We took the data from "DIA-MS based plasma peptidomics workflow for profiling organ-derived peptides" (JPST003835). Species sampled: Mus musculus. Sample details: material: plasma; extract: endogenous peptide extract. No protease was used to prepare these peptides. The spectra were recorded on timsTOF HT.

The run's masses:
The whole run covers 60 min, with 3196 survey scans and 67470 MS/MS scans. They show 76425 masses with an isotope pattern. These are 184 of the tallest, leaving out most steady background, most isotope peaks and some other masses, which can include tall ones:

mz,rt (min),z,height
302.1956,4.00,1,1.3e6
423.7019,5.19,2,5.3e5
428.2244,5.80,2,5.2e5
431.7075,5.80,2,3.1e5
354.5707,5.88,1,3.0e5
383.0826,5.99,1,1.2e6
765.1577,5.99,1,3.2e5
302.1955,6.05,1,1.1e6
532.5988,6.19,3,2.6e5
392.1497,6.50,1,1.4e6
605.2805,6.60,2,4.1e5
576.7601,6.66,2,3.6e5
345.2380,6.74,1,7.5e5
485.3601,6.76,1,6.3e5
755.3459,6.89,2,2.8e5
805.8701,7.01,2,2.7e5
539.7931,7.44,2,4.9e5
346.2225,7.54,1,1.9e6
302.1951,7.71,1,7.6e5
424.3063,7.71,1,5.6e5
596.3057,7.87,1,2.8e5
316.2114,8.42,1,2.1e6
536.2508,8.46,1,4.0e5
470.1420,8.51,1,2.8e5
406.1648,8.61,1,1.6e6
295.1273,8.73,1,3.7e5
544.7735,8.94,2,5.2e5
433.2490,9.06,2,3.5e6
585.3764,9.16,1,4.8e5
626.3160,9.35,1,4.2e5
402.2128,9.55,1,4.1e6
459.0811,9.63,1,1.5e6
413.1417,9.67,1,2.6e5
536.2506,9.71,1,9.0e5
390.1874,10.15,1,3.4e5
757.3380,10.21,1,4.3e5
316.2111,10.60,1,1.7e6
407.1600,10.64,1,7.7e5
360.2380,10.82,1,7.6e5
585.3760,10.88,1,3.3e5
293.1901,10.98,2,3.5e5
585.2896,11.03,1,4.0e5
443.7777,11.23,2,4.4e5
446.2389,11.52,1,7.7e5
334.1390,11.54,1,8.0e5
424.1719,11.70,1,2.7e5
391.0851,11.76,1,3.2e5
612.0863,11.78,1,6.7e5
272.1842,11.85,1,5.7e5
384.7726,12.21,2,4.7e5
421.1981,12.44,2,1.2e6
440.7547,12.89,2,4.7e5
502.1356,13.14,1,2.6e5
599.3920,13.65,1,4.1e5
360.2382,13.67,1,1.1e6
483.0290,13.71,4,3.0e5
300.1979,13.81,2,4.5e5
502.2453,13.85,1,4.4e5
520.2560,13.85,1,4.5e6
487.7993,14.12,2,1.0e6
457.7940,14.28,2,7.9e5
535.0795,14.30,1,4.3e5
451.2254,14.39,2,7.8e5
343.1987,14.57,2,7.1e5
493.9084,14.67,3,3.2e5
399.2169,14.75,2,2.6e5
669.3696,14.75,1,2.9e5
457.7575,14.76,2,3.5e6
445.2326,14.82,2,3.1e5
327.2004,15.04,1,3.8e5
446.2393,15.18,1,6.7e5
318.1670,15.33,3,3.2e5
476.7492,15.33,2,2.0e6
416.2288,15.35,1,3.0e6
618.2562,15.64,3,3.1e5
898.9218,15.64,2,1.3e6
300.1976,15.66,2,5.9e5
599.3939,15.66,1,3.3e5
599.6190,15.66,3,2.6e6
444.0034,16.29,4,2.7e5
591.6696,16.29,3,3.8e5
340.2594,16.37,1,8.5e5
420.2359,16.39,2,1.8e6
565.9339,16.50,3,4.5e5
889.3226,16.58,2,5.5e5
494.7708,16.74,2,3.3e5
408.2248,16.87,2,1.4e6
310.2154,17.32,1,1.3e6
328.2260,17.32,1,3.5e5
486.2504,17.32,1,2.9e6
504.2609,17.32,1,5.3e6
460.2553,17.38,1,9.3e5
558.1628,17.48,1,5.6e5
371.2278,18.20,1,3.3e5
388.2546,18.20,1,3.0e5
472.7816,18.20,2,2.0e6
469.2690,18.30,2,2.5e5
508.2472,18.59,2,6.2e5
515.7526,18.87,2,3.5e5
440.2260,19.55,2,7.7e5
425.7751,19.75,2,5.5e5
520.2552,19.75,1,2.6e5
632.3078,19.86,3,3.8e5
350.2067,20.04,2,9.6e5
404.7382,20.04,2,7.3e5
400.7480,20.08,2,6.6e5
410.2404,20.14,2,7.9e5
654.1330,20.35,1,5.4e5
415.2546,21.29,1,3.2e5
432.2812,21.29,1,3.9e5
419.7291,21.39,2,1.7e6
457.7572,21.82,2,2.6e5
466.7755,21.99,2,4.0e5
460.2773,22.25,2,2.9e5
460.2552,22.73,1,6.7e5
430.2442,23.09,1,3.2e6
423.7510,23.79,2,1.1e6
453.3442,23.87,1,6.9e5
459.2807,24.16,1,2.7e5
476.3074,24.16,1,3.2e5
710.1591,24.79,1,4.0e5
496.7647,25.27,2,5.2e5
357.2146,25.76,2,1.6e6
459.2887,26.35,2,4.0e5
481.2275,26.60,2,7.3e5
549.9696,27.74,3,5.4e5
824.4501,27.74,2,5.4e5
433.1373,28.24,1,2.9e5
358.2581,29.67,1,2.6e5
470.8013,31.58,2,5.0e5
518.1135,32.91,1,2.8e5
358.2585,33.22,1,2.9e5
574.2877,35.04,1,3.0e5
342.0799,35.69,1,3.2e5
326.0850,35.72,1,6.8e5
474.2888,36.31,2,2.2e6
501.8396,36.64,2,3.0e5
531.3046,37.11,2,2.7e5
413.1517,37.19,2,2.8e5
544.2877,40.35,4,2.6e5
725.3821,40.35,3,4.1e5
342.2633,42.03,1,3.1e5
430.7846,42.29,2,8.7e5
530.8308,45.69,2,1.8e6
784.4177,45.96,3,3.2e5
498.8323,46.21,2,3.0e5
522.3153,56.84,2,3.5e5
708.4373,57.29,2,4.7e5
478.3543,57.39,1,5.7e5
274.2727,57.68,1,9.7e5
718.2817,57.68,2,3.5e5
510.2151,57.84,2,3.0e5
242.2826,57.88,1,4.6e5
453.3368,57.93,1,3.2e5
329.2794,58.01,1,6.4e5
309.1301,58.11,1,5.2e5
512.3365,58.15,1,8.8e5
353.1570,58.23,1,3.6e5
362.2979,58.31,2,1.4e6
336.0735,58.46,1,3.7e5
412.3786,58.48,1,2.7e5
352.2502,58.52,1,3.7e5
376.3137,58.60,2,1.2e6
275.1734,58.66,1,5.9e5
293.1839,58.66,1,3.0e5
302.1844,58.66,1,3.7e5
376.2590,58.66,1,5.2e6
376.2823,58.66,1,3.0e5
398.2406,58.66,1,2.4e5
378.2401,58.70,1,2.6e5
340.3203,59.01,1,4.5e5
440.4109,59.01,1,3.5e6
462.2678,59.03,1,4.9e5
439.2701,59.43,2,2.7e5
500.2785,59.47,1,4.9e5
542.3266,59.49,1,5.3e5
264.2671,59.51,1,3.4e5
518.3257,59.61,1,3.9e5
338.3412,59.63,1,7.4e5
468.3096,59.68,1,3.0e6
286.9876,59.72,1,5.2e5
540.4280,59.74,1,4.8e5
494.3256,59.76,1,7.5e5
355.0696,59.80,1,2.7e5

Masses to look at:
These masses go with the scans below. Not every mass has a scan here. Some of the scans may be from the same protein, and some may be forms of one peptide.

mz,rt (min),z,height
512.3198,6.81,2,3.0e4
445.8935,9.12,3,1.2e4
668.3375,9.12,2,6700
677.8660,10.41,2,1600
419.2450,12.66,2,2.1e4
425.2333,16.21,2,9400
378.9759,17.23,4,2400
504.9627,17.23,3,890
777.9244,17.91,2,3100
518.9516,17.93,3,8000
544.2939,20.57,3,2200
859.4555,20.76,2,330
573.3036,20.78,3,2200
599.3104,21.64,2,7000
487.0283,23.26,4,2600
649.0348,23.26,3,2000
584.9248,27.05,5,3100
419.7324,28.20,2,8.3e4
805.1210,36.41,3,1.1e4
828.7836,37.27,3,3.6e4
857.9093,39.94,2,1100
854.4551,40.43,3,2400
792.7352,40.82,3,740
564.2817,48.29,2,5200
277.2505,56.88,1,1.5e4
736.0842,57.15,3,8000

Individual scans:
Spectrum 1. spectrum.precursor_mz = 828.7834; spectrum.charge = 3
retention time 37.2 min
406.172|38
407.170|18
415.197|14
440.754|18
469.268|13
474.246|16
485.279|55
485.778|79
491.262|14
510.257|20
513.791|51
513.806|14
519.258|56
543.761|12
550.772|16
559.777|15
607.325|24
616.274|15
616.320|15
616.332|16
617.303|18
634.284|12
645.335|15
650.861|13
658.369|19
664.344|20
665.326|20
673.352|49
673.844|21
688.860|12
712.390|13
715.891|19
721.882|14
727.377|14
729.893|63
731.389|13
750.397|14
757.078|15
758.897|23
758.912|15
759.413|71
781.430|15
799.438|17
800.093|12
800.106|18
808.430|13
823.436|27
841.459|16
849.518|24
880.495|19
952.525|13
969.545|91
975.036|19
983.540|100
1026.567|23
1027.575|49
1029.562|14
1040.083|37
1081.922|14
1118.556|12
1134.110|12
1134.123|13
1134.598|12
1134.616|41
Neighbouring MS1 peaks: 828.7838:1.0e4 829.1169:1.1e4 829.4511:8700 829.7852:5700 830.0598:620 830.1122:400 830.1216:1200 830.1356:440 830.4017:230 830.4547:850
Top candidate: SGNFIDQTRVLNLGPITRQGVQA - very strong
From: Uromodulin (Umod, Q91X17)
Peak identities: y6 = 658.369; y7 = 759.413; y9 = 969.545; y9^2 = 485.279; y10 = 1026.567; y10^2 = 513.791; y18^2 = 983.540; y19^2 = 1040.083; b4 = 406.172; b5 = 519.258; b6 = 634.284; b9^2 = 510.257; b10 = 1118.556; b10^2 = 559.777; b11^2 = 616.320; b12^2 = 673.352; b13^2 = 729.893; b21^2 = 1134.110; y9-NH3 = 952.525; y18-NH3^2 = 975.036; b6-H2O = 616.274; b10-H2O^2 = 550.772; b11-H2O^2 = 607.325; b12-H2O^2 = 664.344; a5 = 491.262

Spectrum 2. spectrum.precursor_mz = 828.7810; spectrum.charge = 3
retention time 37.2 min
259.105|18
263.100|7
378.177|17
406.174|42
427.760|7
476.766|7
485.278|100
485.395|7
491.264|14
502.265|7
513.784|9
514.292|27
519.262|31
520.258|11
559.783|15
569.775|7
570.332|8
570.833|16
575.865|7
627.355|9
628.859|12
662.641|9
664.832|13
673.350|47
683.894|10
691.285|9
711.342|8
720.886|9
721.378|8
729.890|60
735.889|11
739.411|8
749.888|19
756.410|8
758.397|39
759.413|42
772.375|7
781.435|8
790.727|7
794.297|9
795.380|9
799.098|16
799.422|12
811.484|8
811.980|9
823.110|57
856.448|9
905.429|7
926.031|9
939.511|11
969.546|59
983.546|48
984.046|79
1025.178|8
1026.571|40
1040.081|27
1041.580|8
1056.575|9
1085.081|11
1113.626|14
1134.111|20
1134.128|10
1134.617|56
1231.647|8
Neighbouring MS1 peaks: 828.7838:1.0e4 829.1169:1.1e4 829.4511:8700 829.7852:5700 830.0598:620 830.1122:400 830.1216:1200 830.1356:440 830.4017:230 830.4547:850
The same precursor as scan 1 and at about the same time. Shared peaks include that scan's b21^2, y7, y9, y9^2, y10, y10^2, y18^2 and y19^2.
Top candidate: SGNFIDQTRVLNLGPITRQGVQA - very strong
From: Uromodulin (Umod, Q91X17)
Peak identities: y5 = 502.265; y7 = 759.413; y9 = 969.546; y9^2 = 485.278; y10 = 1026.571; y10^2 = 513.784; y11^2 = 570.332; y12^2 = 627.355; y13^2 = 683.894; y15^2 = 811.484; y17^2 = 926.031; y18^2 = 983.546; y19^2 = 1040.081; y20^2 = 1113.626; b3 = 259.105; b4 = 406.174; b5 = 519.262; b10^2 = 559.783; b11 = 1231.647; b12^2 = 673.350; b13^2 = 729.890; b14^2 = 758.397; b21^2 = 1134.111; y9-NH3^2 = 476.766; b12-NH3^2 = 664.832; b13-H2O^2 = 720.886; b13-NH3^2 = 721.378; b14-NH3^2 = 749.888; a4 = 378.177; a5 = 491.264; parent-NH3^3 = 823.110; y15^2 M+1 = 811.980; y18^2 M+1 = 984.046

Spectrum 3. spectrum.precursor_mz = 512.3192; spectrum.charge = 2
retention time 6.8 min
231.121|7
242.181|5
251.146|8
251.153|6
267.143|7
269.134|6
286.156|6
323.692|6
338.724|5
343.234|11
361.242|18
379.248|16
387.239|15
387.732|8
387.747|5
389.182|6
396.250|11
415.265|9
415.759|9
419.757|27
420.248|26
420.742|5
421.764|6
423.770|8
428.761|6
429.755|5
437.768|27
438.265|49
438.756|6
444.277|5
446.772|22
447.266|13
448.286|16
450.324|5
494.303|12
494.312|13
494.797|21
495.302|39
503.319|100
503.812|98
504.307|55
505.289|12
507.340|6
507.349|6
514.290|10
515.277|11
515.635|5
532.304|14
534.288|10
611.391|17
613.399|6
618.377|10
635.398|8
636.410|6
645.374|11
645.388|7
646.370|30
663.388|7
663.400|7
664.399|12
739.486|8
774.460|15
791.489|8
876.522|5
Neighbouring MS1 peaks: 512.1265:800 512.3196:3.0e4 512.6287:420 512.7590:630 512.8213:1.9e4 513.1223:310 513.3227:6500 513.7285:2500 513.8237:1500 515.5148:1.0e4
Top candidate: QGVKHIKTL - very strong
From: Clusterin (Clu, Q06890)
Peak identities: y3 = 361.242; y5 = 611.391; y6 = 739.486; y8^2 = 448.286; b6 = 663.388; b7 = 791.489; b7^2 = 396.250; b8^2 = 446.772; y3-H2O = 343.234; b3-H2O = 267.143; b5-H2O = 532.304; b6-H2O = 645.388; b6-NH3 = 646.370; b6-NH3^2 = 323.692; b7-NH3 = 774.460; b7-H2O^2 = 387.239; b7-NH3^2 = 387.732; b8-H2O^2 = 437.768; b8-NH3^2 = 438.265; a6 = 635.398; parent-H2O^2 = 503.319; parent-NH3^2 = 503.812; KHI internal = 379.248; KHIK internal = 507.340

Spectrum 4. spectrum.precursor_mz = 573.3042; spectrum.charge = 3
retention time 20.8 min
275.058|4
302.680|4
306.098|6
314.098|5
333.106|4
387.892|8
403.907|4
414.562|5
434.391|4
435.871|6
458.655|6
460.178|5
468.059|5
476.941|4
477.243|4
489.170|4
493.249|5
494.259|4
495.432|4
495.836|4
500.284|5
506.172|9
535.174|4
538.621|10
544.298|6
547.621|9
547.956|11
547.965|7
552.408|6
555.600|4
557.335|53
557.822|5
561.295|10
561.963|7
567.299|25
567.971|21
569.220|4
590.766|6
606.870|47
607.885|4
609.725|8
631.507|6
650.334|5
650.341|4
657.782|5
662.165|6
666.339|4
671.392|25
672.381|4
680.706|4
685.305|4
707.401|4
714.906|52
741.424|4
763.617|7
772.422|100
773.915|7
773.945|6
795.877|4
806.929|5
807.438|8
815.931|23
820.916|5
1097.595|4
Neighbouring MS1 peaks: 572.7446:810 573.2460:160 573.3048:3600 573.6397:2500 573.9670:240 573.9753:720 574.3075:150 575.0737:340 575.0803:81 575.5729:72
Top candidate: SSDSEVPSRVTEVVVK - strong
From: Clusterin (Clu, Q06890)
Peak identities: y10^2 = 557.335; y11^2 = 606.870; y12^2 = 671.392; y13^2 = 714.906; y13^3 = 476.941; y14^2 = 772.422; y15^2 = 815.931; b5 = 506.172; y15-H2O^2 = 806.929; parent-H2O^3 = 567.299; y15-H2O^2 M+1 = 807.438

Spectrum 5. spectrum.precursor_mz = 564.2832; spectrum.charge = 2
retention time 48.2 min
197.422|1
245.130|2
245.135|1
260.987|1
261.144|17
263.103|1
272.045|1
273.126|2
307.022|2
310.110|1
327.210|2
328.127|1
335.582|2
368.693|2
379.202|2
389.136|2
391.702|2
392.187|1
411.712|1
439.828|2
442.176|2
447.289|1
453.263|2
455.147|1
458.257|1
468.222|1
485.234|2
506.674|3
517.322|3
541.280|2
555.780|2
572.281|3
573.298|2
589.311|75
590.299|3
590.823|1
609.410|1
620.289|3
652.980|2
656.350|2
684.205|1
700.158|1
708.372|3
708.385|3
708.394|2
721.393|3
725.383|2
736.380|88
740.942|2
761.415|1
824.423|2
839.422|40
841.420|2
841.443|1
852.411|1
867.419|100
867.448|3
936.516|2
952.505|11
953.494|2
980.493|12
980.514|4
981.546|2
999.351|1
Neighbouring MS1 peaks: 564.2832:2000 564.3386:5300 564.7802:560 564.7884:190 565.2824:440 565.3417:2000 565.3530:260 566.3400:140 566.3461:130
Top candidate: RGLFDFMLE - very strong
From: Decorin (Dcn, P28654)
Peak identities: y2 = 261.144; y3 = 392.187; b3 = 327.210; b5 = 589.311; b6 = 736.380; b6^2 = 368.693; b7 = 867.419; b8 = 980.493; b5-NH3 = 572.281; a6 = 708.385; a7 = 839.422; a8 = 952.505; ML internal = 245.130; FD internal = 263.103

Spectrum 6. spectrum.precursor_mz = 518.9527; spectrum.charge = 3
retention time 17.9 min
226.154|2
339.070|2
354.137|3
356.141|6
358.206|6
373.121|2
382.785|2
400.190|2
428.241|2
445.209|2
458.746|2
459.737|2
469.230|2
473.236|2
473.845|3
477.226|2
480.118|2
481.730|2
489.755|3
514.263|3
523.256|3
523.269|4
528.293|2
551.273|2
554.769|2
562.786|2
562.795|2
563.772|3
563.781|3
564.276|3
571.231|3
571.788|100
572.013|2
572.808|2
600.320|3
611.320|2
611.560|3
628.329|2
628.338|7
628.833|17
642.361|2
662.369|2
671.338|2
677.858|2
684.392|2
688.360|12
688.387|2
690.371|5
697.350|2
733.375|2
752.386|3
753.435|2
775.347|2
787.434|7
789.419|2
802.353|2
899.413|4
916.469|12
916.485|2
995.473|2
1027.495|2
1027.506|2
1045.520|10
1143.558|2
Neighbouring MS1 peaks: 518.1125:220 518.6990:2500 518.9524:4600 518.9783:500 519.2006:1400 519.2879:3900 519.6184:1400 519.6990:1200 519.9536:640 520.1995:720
Top candidate: TVVLPEEVSKDNPK - very strong
From: Clusterin (Clu, Q06890)
Peak identities: y3 = 358.206; y4 = 473.236; y6 = 688.360; y7 = 787.434; y8 = 916.469; y8^2 = 458.746; y9 = 1045.520; y9^2 = 523.256; y10^2 = 571.788; y11^2 = 628.329; y12^2 = 677.858; y2-H2O = 226.154; y6-NH3 = 671.338; y9-H2O = 1027.506; y9-H2O^2 = 514.263; y10-H2O^2 = 562.786; LPEE internal = 469.230

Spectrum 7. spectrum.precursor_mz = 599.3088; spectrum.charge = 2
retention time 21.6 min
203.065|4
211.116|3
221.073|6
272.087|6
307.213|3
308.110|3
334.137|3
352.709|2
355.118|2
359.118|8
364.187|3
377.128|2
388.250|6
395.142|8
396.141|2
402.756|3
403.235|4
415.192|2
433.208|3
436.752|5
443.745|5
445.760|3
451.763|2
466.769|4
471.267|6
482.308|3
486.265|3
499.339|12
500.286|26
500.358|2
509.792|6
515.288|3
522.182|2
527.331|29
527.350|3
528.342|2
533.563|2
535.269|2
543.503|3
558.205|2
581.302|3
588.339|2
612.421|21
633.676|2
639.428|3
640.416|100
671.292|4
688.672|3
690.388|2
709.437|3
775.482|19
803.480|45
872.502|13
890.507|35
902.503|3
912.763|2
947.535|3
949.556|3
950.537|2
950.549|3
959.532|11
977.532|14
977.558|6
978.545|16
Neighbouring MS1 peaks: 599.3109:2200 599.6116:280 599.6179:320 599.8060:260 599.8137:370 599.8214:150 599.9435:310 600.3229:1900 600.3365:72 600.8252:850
Top candidate: ARLSVLYSSSD - very strong
From: Sulfhydryl oxidase 1 (Qsox1, Q8BND5)
Peak identities: y3 = 308.110; y4 = 395.142; y5 = 558.205; y6 = 671.292; b5 = 527.331; b6 = 640.416; b7 = 803.480; b8 = 890.507; b8^2 = 445.760; y2-H2O = 203.065; y4-H2O = 377.128; b8-H2O = 872.502; b8-H2O^2 = 436.752; b9-H2O = 959.532; a5 = 499.339; a6 = 612.421; a7 = 775.482; LYS internal = 364.187

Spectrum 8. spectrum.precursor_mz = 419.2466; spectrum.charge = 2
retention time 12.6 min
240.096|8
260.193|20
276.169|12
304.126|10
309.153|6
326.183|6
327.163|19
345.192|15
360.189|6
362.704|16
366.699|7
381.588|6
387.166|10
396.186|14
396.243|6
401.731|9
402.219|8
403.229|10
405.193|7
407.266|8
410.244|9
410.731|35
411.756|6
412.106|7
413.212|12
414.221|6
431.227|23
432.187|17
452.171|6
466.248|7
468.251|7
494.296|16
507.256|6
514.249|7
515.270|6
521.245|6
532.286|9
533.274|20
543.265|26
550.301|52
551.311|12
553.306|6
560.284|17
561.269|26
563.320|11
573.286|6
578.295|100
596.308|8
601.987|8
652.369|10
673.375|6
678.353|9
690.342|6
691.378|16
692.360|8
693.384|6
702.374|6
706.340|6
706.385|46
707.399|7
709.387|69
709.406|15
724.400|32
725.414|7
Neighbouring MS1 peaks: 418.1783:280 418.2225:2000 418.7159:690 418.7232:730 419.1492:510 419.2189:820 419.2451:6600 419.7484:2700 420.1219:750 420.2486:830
Top candidate: KGASSFKI - strong; else KSQSFKL - very weak
From: Cytochrome b-c1 complex subunit 2, mitochondrial (Uqcrc2, Q9DB77)
Peak identities, taking the likeliest candidate: y2 = 260.193; y3 = 407.266; y4 = 494.296; y6 = 652.369; y7 = 709.387; b5 = 431.227; b6 = 578.295; b7 = 706.385; y5-H2O = 563.320; y7-H2O = 691.378; y7-NH3 = 692.360; b4-H2O = 326.183; b4-NH3 = 327.163; b5-H2O = 413.212; b6-H2O = 560.284; b6-NH3 = 561.269; a5 = 403.229; a6 = 550.301; parent-H2O^2 = 410.244; parent-NH3^2 = 410.731; FK internal = 276.169

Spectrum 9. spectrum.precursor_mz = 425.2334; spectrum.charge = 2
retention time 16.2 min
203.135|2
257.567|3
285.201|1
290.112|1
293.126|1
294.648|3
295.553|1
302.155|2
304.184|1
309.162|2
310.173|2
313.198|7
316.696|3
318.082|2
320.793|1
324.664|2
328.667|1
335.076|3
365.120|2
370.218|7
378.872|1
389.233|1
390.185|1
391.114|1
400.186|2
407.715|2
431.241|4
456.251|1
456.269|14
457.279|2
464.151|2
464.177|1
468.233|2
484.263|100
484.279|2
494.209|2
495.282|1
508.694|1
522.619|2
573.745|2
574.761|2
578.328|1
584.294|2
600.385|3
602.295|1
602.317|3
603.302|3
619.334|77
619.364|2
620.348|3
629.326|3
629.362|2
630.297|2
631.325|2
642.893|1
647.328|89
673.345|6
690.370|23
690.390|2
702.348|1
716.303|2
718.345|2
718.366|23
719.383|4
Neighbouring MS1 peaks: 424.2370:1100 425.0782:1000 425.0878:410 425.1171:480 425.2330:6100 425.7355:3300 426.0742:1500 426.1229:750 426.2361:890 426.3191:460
Top candidate: RGVGNYAL - strong
From: Superkiller complex protein 3 (Skic3, F8VPK0)
Peak identities: y2 = 203.135; b3 = 313.198; b4 = 370.218; b5 = 484.263; b6 = 647.328; b7 = 718.366; b6-H2O = 629.326; b6-NH3 = 630.297; a3 = 285.201; a5 = 456.269; a6 = 619.334; a7 = 690.370

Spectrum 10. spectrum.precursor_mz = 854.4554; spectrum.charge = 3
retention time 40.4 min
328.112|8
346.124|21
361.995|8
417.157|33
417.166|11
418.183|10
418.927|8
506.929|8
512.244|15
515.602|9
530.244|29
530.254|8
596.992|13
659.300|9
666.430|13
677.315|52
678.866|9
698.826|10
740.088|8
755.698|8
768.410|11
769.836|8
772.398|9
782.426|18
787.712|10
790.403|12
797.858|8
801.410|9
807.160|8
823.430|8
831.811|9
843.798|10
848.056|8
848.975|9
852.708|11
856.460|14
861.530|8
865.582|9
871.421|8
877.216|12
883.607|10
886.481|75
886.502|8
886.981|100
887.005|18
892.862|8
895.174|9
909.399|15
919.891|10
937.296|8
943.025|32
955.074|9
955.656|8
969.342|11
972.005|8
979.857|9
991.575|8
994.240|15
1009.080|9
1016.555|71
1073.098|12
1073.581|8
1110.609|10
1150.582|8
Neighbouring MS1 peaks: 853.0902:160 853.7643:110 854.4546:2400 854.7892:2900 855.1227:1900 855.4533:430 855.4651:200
Top candidate: DTEALFLPEVNHLQGPLELRRGG - weak
From: Sulfhydryl oxidase 1 (Qsox1, Q8BND5), if the peptide is right
Peak identities: y16^2 = 886.481; y17^2 = 943.025; y18^2 = 1016.555; y19^2 = 1073.098; y21^3 = 782.426; b3 = 346.124; b4 = 417.166; b5 = 530.244; b6 = 677.315; b7 = 790.403; b3-H2O = 328.112; b6-H2O = 659.300; b7-H2O = 772.398; y16^2 M+1 = 886.981

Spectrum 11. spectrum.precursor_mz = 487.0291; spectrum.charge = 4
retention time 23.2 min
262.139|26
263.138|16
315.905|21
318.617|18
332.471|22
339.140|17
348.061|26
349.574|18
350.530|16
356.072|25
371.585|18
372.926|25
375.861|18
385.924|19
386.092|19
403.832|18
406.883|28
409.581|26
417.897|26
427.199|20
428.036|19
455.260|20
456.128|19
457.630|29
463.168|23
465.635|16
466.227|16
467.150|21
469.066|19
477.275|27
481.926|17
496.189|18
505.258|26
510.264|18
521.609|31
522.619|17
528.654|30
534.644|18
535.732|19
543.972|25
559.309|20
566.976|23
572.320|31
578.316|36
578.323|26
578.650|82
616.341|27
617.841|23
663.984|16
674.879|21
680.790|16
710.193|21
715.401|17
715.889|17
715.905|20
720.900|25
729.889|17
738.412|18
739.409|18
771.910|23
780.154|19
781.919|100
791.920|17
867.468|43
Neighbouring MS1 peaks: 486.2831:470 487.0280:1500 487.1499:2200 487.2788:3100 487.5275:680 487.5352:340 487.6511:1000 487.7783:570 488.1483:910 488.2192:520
Top candidate: VIGISQLVRMNSKEKKD - strong
From: Phosphoinositide-3-kinase-interacting protein 1 (Pik3ip1, Q7TMJ8)
Peak identities: y2 = 262.139; y13^2 = 781.919; y13^3 = 521.609; y14^3 = 559.309; y15^3 = 578.316; y12-NH3^2 = 729.889

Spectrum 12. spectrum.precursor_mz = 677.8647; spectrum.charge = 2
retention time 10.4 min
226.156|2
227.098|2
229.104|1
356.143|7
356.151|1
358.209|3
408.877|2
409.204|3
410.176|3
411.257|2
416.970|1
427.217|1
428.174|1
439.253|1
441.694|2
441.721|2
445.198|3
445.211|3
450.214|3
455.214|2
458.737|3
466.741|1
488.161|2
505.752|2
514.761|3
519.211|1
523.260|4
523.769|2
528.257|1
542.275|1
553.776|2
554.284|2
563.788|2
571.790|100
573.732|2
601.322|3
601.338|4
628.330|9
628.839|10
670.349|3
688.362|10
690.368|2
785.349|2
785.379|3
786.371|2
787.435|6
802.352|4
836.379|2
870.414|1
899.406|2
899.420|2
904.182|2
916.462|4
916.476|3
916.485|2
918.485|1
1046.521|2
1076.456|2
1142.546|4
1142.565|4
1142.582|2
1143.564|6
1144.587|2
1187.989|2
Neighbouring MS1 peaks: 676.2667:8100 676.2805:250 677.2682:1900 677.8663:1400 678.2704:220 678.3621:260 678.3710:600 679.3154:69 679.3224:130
Relative to scan 6, this peptide measures about 200.12 Da lighter. Shared peaks include scan 6's y3, y6, y7, y8, y8^2, y9^2, y10^2 and y11^2.
Top candidate: VLPEEVSKDNPK - very strong
From: Clusterin (Clu, Q06890)
Peak identities: y3 = 358.209; y5 = 601.338; y6 = 688.362; y7 = 787.435; y8 = 916.476; y8^2 = 458.737; y9^2 = 523.260; y10 = 1142.565; y10^2 = 571.790; y11^2 = 628.330; b4 = 439.253; y2-H2O = 226.156; y6-H2O = 670.349; PEE internal = 356.143; PEEV internal = 455.214; y10 M+1 = 1143.564

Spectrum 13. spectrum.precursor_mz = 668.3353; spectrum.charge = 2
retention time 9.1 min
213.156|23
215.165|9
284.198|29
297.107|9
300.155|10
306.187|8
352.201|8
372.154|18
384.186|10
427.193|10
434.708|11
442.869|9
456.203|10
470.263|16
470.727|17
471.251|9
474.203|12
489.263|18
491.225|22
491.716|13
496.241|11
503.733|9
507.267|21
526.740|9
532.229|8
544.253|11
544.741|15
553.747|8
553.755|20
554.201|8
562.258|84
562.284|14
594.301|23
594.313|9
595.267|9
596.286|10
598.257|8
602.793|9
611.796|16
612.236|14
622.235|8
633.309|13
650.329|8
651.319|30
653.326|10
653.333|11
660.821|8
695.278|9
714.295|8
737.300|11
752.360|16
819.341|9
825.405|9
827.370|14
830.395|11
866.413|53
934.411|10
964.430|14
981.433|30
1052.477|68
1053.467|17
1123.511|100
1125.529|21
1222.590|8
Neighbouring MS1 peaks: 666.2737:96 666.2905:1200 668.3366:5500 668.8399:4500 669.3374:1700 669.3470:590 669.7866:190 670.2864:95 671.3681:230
Top candidate: LVAADNTGSHTLH - very strong
From: RELT-like protein 1 (Rell1, Q8K2J7)
Peak identities: y4 = 507.267; y5 = 594.301; y6 = 651.319; y7 = 752.360; y8 = 866.413; y9 = 981.433; y9^2 = 491.225; y10 = 1052.477; y10^2 = 526.740; y11 = 1123.511; y11^2 = 562.258; y12 = 1222.590; y12^2 = 611.796; b2 = 213.156; b3 = 284.198; b5 = 470.263; y3-H2O = 352.201; y4-H2O = 489.263; y6-H2O = 633.309; y9-NH3 = 964.430; y11-NH3^2 = 553.747; y12-H2O^2 = 602.793; AADN internal = 372.154

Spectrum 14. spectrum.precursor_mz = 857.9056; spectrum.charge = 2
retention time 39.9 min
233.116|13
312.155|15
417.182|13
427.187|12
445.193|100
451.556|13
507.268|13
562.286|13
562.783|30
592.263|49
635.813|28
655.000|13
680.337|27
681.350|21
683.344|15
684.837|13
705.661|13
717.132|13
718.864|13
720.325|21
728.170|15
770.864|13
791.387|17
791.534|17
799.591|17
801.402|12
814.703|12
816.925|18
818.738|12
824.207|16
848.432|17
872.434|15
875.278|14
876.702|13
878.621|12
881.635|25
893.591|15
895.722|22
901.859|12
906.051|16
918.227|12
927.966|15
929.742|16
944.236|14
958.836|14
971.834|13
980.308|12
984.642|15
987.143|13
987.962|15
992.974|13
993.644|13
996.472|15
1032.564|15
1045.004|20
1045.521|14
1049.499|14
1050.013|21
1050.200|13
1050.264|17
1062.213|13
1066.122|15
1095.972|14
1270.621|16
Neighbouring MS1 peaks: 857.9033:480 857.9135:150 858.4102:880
Top candidate: DVQLHSPAFQFPDVD - very strong
From: Clusterin (Clu, Q06890)
Peak identities: y2 = 233.116; y4 = 445.193; y5 = 592.263; y6 = 720.325; b6 = 680.337; b8 = 848.432; b10^2 = 562.286; b11 = 1270.621; b11^2 = 635.813; b14^2 = 791.387; y4-H2O = 427.187; PDV internal = 312.155

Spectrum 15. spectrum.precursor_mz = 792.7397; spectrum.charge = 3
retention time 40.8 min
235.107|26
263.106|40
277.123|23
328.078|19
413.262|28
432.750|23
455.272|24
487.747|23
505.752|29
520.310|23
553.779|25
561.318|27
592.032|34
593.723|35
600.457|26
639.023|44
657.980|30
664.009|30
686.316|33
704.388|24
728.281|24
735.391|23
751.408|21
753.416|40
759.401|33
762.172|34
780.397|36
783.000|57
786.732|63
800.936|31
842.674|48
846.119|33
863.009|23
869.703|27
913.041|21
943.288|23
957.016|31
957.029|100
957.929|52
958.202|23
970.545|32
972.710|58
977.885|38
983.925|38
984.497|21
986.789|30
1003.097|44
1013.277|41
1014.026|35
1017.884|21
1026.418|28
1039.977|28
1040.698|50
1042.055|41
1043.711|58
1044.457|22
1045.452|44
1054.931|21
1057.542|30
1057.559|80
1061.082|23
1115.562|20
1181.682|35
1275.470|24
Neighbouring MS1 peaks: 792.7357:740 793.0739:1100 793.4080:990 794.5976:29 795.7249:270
Top candidate: FDSDPITVVLPEEVSKDNPKF - weak
From: Clusterin (Clu, Q06890), if the peptide is right
Peak identities: y13^2 = 751.408; y14^2 = 800.936; y18^2 = 1014.026; y19^2 = 1057.559; b2 = 263.106; b18-H2O^2 = 984.497; a2 = 235.107; parent-H2O^3 = 786.732

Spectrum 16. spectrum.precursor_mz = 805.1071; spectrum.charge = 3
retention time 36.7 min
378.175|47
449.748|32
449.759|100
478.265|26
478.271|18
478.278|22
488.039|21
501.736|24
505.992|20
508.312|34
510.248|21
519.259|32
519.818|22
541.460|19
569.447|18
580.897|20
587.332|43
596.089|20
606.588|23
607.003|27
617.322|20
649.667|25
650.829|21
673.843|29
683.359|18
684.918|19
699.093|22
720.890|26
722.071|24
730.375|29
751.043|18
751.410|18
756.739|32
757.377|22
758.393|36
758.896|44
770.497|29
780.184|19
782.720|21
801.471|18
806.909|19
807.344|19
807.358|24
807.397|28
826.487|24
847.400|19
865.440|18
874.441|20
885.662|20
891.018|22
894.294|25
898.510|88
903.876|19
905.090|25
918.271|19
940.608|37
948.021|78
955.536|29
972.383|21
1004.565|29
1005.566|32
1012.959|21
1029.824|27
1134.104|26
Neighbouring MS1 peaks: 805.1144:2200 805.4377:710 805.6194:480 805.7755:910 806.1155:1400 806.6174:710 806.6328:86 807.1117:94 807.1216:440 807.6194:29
Relative to scan 2, this peptide measures about 71.02 Da lighter. Shared peaks include scan 2's b5, b14^2 and b21^2. Moved by the same mass, divided by the ion's charge: that scan's y9 to 898.510 (y8 here), y9^2 to 449.759 (y8^2 here), y10 to 955.536 (y9 here), y10^2 to 478.271 (y9^2 here), y18^2 to 948.021 (y17^2 here).
Top candidate: SGNFIDQTRVLNLGPITRQGVQ - strong
From: Uromodulin (Umod, Q91X17)
Peak identities: y5 = 587.332; y7 = 801.471; y8 = 898.510; y8^2 = 449.759; y9 = 955.536; y9^2 = 478.271; y15^2 = 826.487; y17^2 = 948.021; y18^2 = 1004.565; b5 = 519.259; b9^2 = 510.248; b14^2 = 758.393; b21^2 = 1134.104; b9-NH3^2 = 501.736; b13-H2O^2 = 720.890; b14^2 M+1 = 758.896

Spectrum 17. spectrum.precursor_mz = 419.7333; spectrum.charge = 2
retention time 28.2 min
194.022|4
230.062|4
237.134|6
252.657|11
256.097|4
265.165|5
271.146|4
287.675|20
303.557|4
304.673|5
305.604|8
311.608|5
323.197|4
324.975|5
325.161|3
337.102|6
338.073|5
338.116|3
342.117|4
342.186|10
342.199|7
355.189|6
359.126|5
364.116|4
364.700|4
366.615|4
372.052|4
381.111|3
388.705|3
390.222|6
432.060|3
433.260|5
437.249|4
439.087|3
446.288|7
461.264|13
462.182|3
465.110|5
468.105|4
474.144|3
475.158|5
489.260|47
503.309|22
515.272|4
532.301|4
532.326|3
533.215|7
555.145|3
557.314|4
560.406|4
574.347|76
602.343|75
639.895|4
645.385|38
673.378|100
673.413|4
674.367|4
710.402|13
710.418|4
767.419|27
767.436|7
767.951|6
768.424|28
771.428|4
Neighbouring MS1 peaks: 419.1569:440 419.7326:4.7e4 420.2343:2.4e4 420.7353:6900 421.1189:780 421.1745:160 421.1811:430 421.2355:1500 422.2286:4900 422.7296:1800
Top candidate: AGGRFIAF - very strong
From: Ubiquitin recognition factor in ER-associated degradation protein 1 (Ufd1, P70362)
Peak identities: y6 = 710.402; y7 = 767.419; b4 = 342.186; b5 = 489.260; b6 = 602.343; b7 = 673.378; b4-NH3 = 325.161; a5 = 461.264; a6 = 574.347; a7 = 645.385

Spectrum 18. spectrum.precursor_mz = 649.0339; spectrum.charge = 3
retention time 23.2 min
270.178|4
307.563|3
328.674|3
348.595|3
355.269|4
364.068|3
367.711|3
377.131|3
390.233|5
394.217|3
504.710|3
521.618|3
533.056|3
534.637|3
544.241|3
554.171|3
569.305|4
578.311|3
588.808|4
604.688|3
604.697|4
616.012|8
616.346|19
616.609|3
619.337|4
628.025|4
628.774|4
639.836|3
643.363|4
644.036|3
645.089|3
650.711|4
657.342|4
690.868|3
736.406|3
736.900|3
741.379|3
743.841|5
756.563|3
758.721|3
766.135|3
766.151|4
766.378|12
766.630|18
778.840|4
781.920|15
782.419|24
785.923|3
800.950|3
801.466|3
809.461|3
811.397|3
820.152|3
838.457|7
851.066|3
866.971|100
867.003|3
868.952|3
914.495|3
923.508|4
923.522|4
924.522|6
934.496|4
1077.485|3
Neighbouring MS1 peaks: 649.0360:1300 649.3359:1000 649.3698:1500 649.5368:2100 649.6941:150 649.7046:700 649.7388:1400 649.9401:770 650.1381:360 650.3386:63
Top candidate: VIGISQLVRMNSKEKKD - strong
From: Phosphoinositide-3-kinase-interacting protein 1 (Pik3ip1, Q7TMJ8)
Peak identities: y3 = 390.233; y6^2 = 367.711; y13^2 = 781.920; y14^2 = 838.457; y15^2 = 866.971; y15^3 = 578.311; y16^2 = 923.508; y16^3 = 616.012; b3 = 270.178; y16-H2O^2 = 914.495; parent-NH3^3 = 643.363; y13^2 M+1 = 782.419

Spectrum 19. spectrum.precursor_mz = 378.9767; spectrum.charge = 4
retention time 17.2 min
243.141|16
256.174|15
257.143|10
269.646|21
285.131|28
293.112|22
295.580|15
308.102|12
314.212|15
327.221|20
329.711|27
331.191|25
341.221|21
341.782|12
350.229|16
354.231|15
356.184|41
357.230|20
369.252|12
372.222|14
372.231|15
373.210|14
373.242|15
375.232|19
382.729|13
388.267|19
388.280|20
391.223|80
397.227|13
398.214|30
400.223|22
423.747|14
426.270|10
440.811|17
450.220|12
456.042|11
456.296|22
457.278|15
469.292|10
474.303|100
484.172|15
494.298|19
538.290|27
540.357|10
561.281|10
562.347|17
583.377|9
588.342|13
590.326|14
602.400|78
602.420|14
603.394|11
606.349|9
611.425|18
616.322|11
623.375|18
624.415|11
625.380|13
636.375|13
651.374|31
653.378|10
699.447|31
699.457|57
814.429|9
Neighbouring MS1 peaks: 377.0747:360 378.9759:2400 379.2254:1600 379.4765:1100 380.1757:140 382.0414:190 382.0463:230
Top candidate: RPHFLYPKSRLV - very strong
From: Clusterin (Clu, Q06890)
Peak identities: y4 = 474.303; y5 = 602.400; y6 = 699.447; y6^2 = 350.229; b3 = 391.223; b4 = 538.290; b4^2 = 269.646; b5 = 651.374; b6 = 814.429; y4-H2O = 456.296; y4-NH3 = 457.278; y6-H2O^2 = 341.221; b3-H2O = 373.210; a5 = 623.375; HFLY internal = 561.281

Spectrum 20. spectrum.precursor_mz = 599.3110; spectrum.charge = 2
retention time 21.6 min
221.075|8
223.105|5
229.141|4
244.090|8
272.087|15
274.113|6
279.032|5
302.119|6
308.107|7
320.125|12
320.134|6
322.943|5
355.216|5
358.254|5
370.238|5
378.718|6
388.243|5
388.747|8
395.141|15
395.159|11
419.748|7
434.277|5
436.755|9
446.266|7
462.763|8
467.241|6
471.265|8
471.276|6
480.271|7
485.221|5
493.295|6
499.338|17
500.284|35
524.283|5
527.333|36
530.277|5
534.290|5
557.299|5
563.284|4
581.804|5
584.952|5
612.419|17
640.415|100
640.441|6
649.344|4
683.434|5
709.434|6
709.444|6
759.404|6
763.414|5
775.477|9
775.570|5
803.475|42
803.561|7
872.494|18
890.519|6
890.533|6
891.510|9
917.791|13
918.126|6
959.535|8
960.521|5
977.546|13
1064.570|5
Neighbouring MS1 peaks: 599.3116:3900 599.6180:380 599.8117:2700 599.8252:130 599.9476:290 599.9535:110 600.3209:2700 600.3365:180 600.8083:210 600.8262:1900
Same precursor as scan 7 and at about the same time. Shared peaks include scan 7's b5, b6, b7, b8, y3 and y4.
Top candidate: ARLSVLYSSSD - very strong
From: Sulfhydryl oxidase 1 (Qsox1, Q8BND5)
Peak identities: y2 = 221.075; y3 = 308.107; y4 = 395.141; b5 = 527.333; b6 = 640.415; b7 = 803.475; b8 = 890.519; b9 = 977.546; b10 = 1064.570; b8-H2O = 872.494; b8-H2O^2 = 436.755; b9-H2O = 959.535; b9-NH3 = 960.521; b9-H2O^2 = 480.271; b10-NH3^2 = 524.283; a5 = 499.338; a6 = 612.419; a7 = 775.477

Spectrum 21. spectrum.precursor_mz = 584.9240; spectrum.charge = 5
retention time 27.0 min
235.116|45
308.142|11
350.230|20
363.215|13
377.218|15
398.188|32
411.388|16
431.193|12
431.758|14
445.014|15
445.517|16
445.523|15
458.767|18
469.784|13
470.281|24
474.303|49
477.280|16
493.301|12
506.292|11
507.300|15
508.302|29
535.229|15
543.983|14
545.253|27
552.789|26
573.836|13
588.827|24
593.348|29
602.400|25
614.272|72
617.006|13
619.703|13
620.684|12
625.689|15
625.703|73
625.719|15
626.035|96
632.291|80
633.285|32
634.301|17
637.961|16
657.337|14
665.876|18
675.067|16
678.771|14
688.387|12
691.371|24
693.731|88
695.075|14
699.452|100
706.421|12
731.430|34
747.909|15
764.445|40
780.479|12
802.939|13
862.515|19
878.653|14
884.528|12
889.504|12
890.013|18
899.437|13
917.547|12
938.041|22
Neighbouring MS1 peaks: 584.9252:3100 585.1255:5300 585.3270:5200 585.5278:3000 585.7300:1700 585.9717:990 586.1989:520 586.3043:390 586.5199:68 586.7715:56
Against scan 19, the neutral mass is about 1407.71 Da heavier. Shared peaks include scan 19's y4, y5, y6 and y6^2.
Top candidate: PHYFSPIGFPHKRPHFLYPKSRLV - very strong
From: Clusterin (Clu, Q06890)
Peak identities: y4 = 474.303; y5 = 602.400; y6 = 699.452; y6^2 = 350.230; y7 = 862.515; y7^2 = 431.758; y14^2 = 889.504; y14^3 = 593.348; y15^2 = 938.041; y15^3 = 625.703; y17^3 = 693.731; y18^3 = 731.430; b2 = 235.116; b3 = 398.188; b4 = 545.253; b5 = 632.291; b8 = 899.437; b5-H2O = 614.272; PHK internal = 363.215; HYFS internal = 535.229; y15^3 M+1 = 626.035; y14^2 M+1 = 890.013

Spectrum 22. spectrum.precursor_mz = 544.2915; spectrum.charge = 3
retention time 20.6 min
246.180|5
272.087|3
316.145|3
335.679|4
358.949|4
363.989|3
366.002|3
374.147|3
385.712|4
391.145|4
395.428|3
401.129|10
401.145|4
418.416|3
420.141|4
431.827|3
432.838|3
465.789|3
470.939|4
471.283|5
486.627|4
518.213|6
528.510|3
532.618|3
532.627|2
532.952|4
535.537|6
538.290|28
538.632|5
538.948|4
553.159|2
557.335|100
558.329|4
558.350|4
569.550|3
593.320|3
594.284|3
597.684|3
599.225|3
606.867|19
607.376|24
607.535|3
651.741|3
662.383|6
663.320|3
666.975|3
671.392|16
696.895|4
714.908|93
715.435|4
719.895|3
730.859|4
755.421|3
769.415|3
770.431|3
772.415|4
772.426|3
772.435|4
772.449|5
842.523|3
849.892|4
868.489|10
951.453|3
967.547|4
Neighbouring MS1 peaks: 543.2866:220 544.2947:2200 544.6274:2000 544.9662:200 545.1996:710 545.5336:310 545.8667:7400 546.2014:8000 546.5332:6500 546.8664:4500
Relative to scan 4, this peptide measures about 87.04 Da lighter. Shared peaks include that scan's y10^2, y11^2, y12^2, y13^2 and y14^2.
Top candidate: SDSEVPSRVTEVVVK - very strong
From: Clusterin (Clu, Q06890)
Peak identities: y2 = 246.180; y10^2 = 557.335; y11^2 = 606.867; y12^2 = 671.392; y13^2 = 714.908; y14^2 = 772.415; b5 = 518.213; b11^2 = 594.284; y12-H2O^2 = 662.383; b3-H2O = 272.087; b4-H2O = 401.129; parent-H2O^3 = 538.290

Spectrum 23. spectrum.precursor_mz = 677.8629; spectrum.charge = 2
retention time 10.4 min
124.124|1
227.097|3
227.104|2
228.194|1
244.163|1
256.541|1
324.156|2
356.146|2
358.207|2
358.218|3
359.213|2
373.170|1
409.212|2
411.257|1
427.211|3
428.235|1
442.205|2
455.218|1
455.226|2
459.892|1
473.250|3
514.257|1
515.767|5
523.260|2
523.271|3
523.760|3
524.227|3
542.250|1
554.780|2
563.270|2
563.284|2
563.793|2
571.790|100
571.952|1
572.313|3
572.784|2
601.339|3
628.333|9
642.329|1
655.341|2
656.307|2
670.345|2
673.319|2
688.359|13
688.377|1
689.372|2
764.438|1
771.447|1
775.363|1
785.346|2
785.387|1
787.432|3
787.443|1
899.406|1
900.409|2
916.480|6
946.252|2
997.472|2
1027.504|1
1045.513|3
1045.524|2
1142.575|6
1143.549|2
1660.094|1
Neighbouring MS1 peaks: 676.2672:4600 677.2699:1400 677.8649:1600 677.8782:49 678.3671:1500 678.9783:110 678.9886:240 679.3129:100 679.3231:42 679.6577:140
Same precursor as scan 12 and at about the same time. Shared peaks include that scan's y5, y6, y7, y8, y9^2, y10, y10^2 and y11^2.
Top candidate: VLPEEVSKDNPK - very strong
From: Clusterin (Clu, Q06890)
Peak identities: y2 = 244.163; y3 = 358.207; y5 = 601.339; y6 = 688.359; y7 = 787.432; y8 = 916.480; y9 = 1045.513; y9^2 = 523.260; y10 = 1142.575; y10^2 = 571.790; y11^2 = 628.333; y4-H2O = 455.226; y6-H2O = 670.345; y9-H2O = 1027.504; y9-H2O^2 = 514.257; y10-NH3^2 = 563.270; PE internal = 227.104; PEE internal = 356.146; PEEVS internal = 542.250

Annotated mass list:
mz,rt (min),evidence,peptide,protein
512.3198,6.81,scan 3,QGVKHIKTL,Clu
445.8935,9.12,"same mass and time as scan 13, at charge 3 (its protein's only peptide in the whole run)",LVAADNTGSHTLH,Rell1 (rests on one peptide)
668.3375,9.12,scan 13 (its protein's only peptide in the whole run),LVAADNTGSHTLH,Rell1 (rests on one peptide)
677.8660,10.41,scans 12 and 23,VLPEEVSKDNPK,Clu
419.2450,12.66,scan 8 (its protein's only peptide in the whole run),KGASSFKI,Uqcrc2 (rests on one peptide)
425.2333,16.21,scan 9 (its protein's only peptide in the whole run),RGVGNYAL,Skic3 (rests on one peptide)
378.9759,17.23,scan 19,RPHFLYPKSRLV,Clu
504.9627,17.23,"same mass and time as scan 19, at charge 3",RPHFLYPKSRLV,Clu
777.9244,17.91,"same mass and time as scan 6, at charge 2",TVVLPEEVSKDNPK,Clu
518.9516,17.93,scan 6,TVVLPEEVSKDNPK,Clu
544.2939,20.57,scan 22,SDSEVPSRVTEVVVK,Clu
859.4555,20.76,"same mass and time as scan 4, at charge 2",SSDSEVPSRVTEVVVK,Clu
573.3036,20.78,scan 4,SSDSEVPSRVTEVVVK,Clu
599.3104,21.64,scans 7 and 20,ARLSVLYSSSD,Qsox1
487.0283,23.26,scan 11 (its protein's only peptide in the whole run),VIGISQLVRMNSKEKKD,Pik3ip1 (rests on one peptide)
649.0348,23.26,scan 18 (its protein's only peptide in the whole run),VIGISQLVRMNSKEKKD,Pik3ip1 (rests on one peptide)
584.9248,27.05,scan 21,PHYFSPIGFPHKRPHFLYPKSRLV,Clu
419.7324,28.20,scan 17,AGGRFIAF,Ufd1
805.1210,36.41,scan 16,SGNFIDQTRVLNLGPITRQGVQ,Umod
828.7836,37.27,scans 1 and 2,SGNFIDQTRVLNLGPITRQGVQA,Umod
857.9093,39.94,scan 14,DVQLHSPAFQFPDVD,Clu
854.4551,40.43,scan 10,DTEALFLPEVNHLQGPLELRRGG (uncertain),"Qsox1, if the peptide is right"
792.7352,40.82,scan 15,FDSDPITVVLPEEVSKDNPKF (uncertain),"Clu, if the peptide is right"
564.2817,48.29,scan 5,RGLFDFMLE,Dcn
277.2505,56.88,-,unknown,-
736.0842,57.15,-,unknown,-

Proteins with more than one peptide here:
- Scans 1, 2 and 16: 2 peptides of Uromodulin (Umod, Q91X17). These scans cover residues 590-612 of its 642 residues.
- Scans 3, 4, 6, 12, 14, 19, 21, 22 and 23: 8 peptides of Clusterin (Clu, Q06890). These scans cover residues 50-58, 202-225, 258-272, 392-407 and 415-428 of its 448 residues. Scan 15 may belong here too.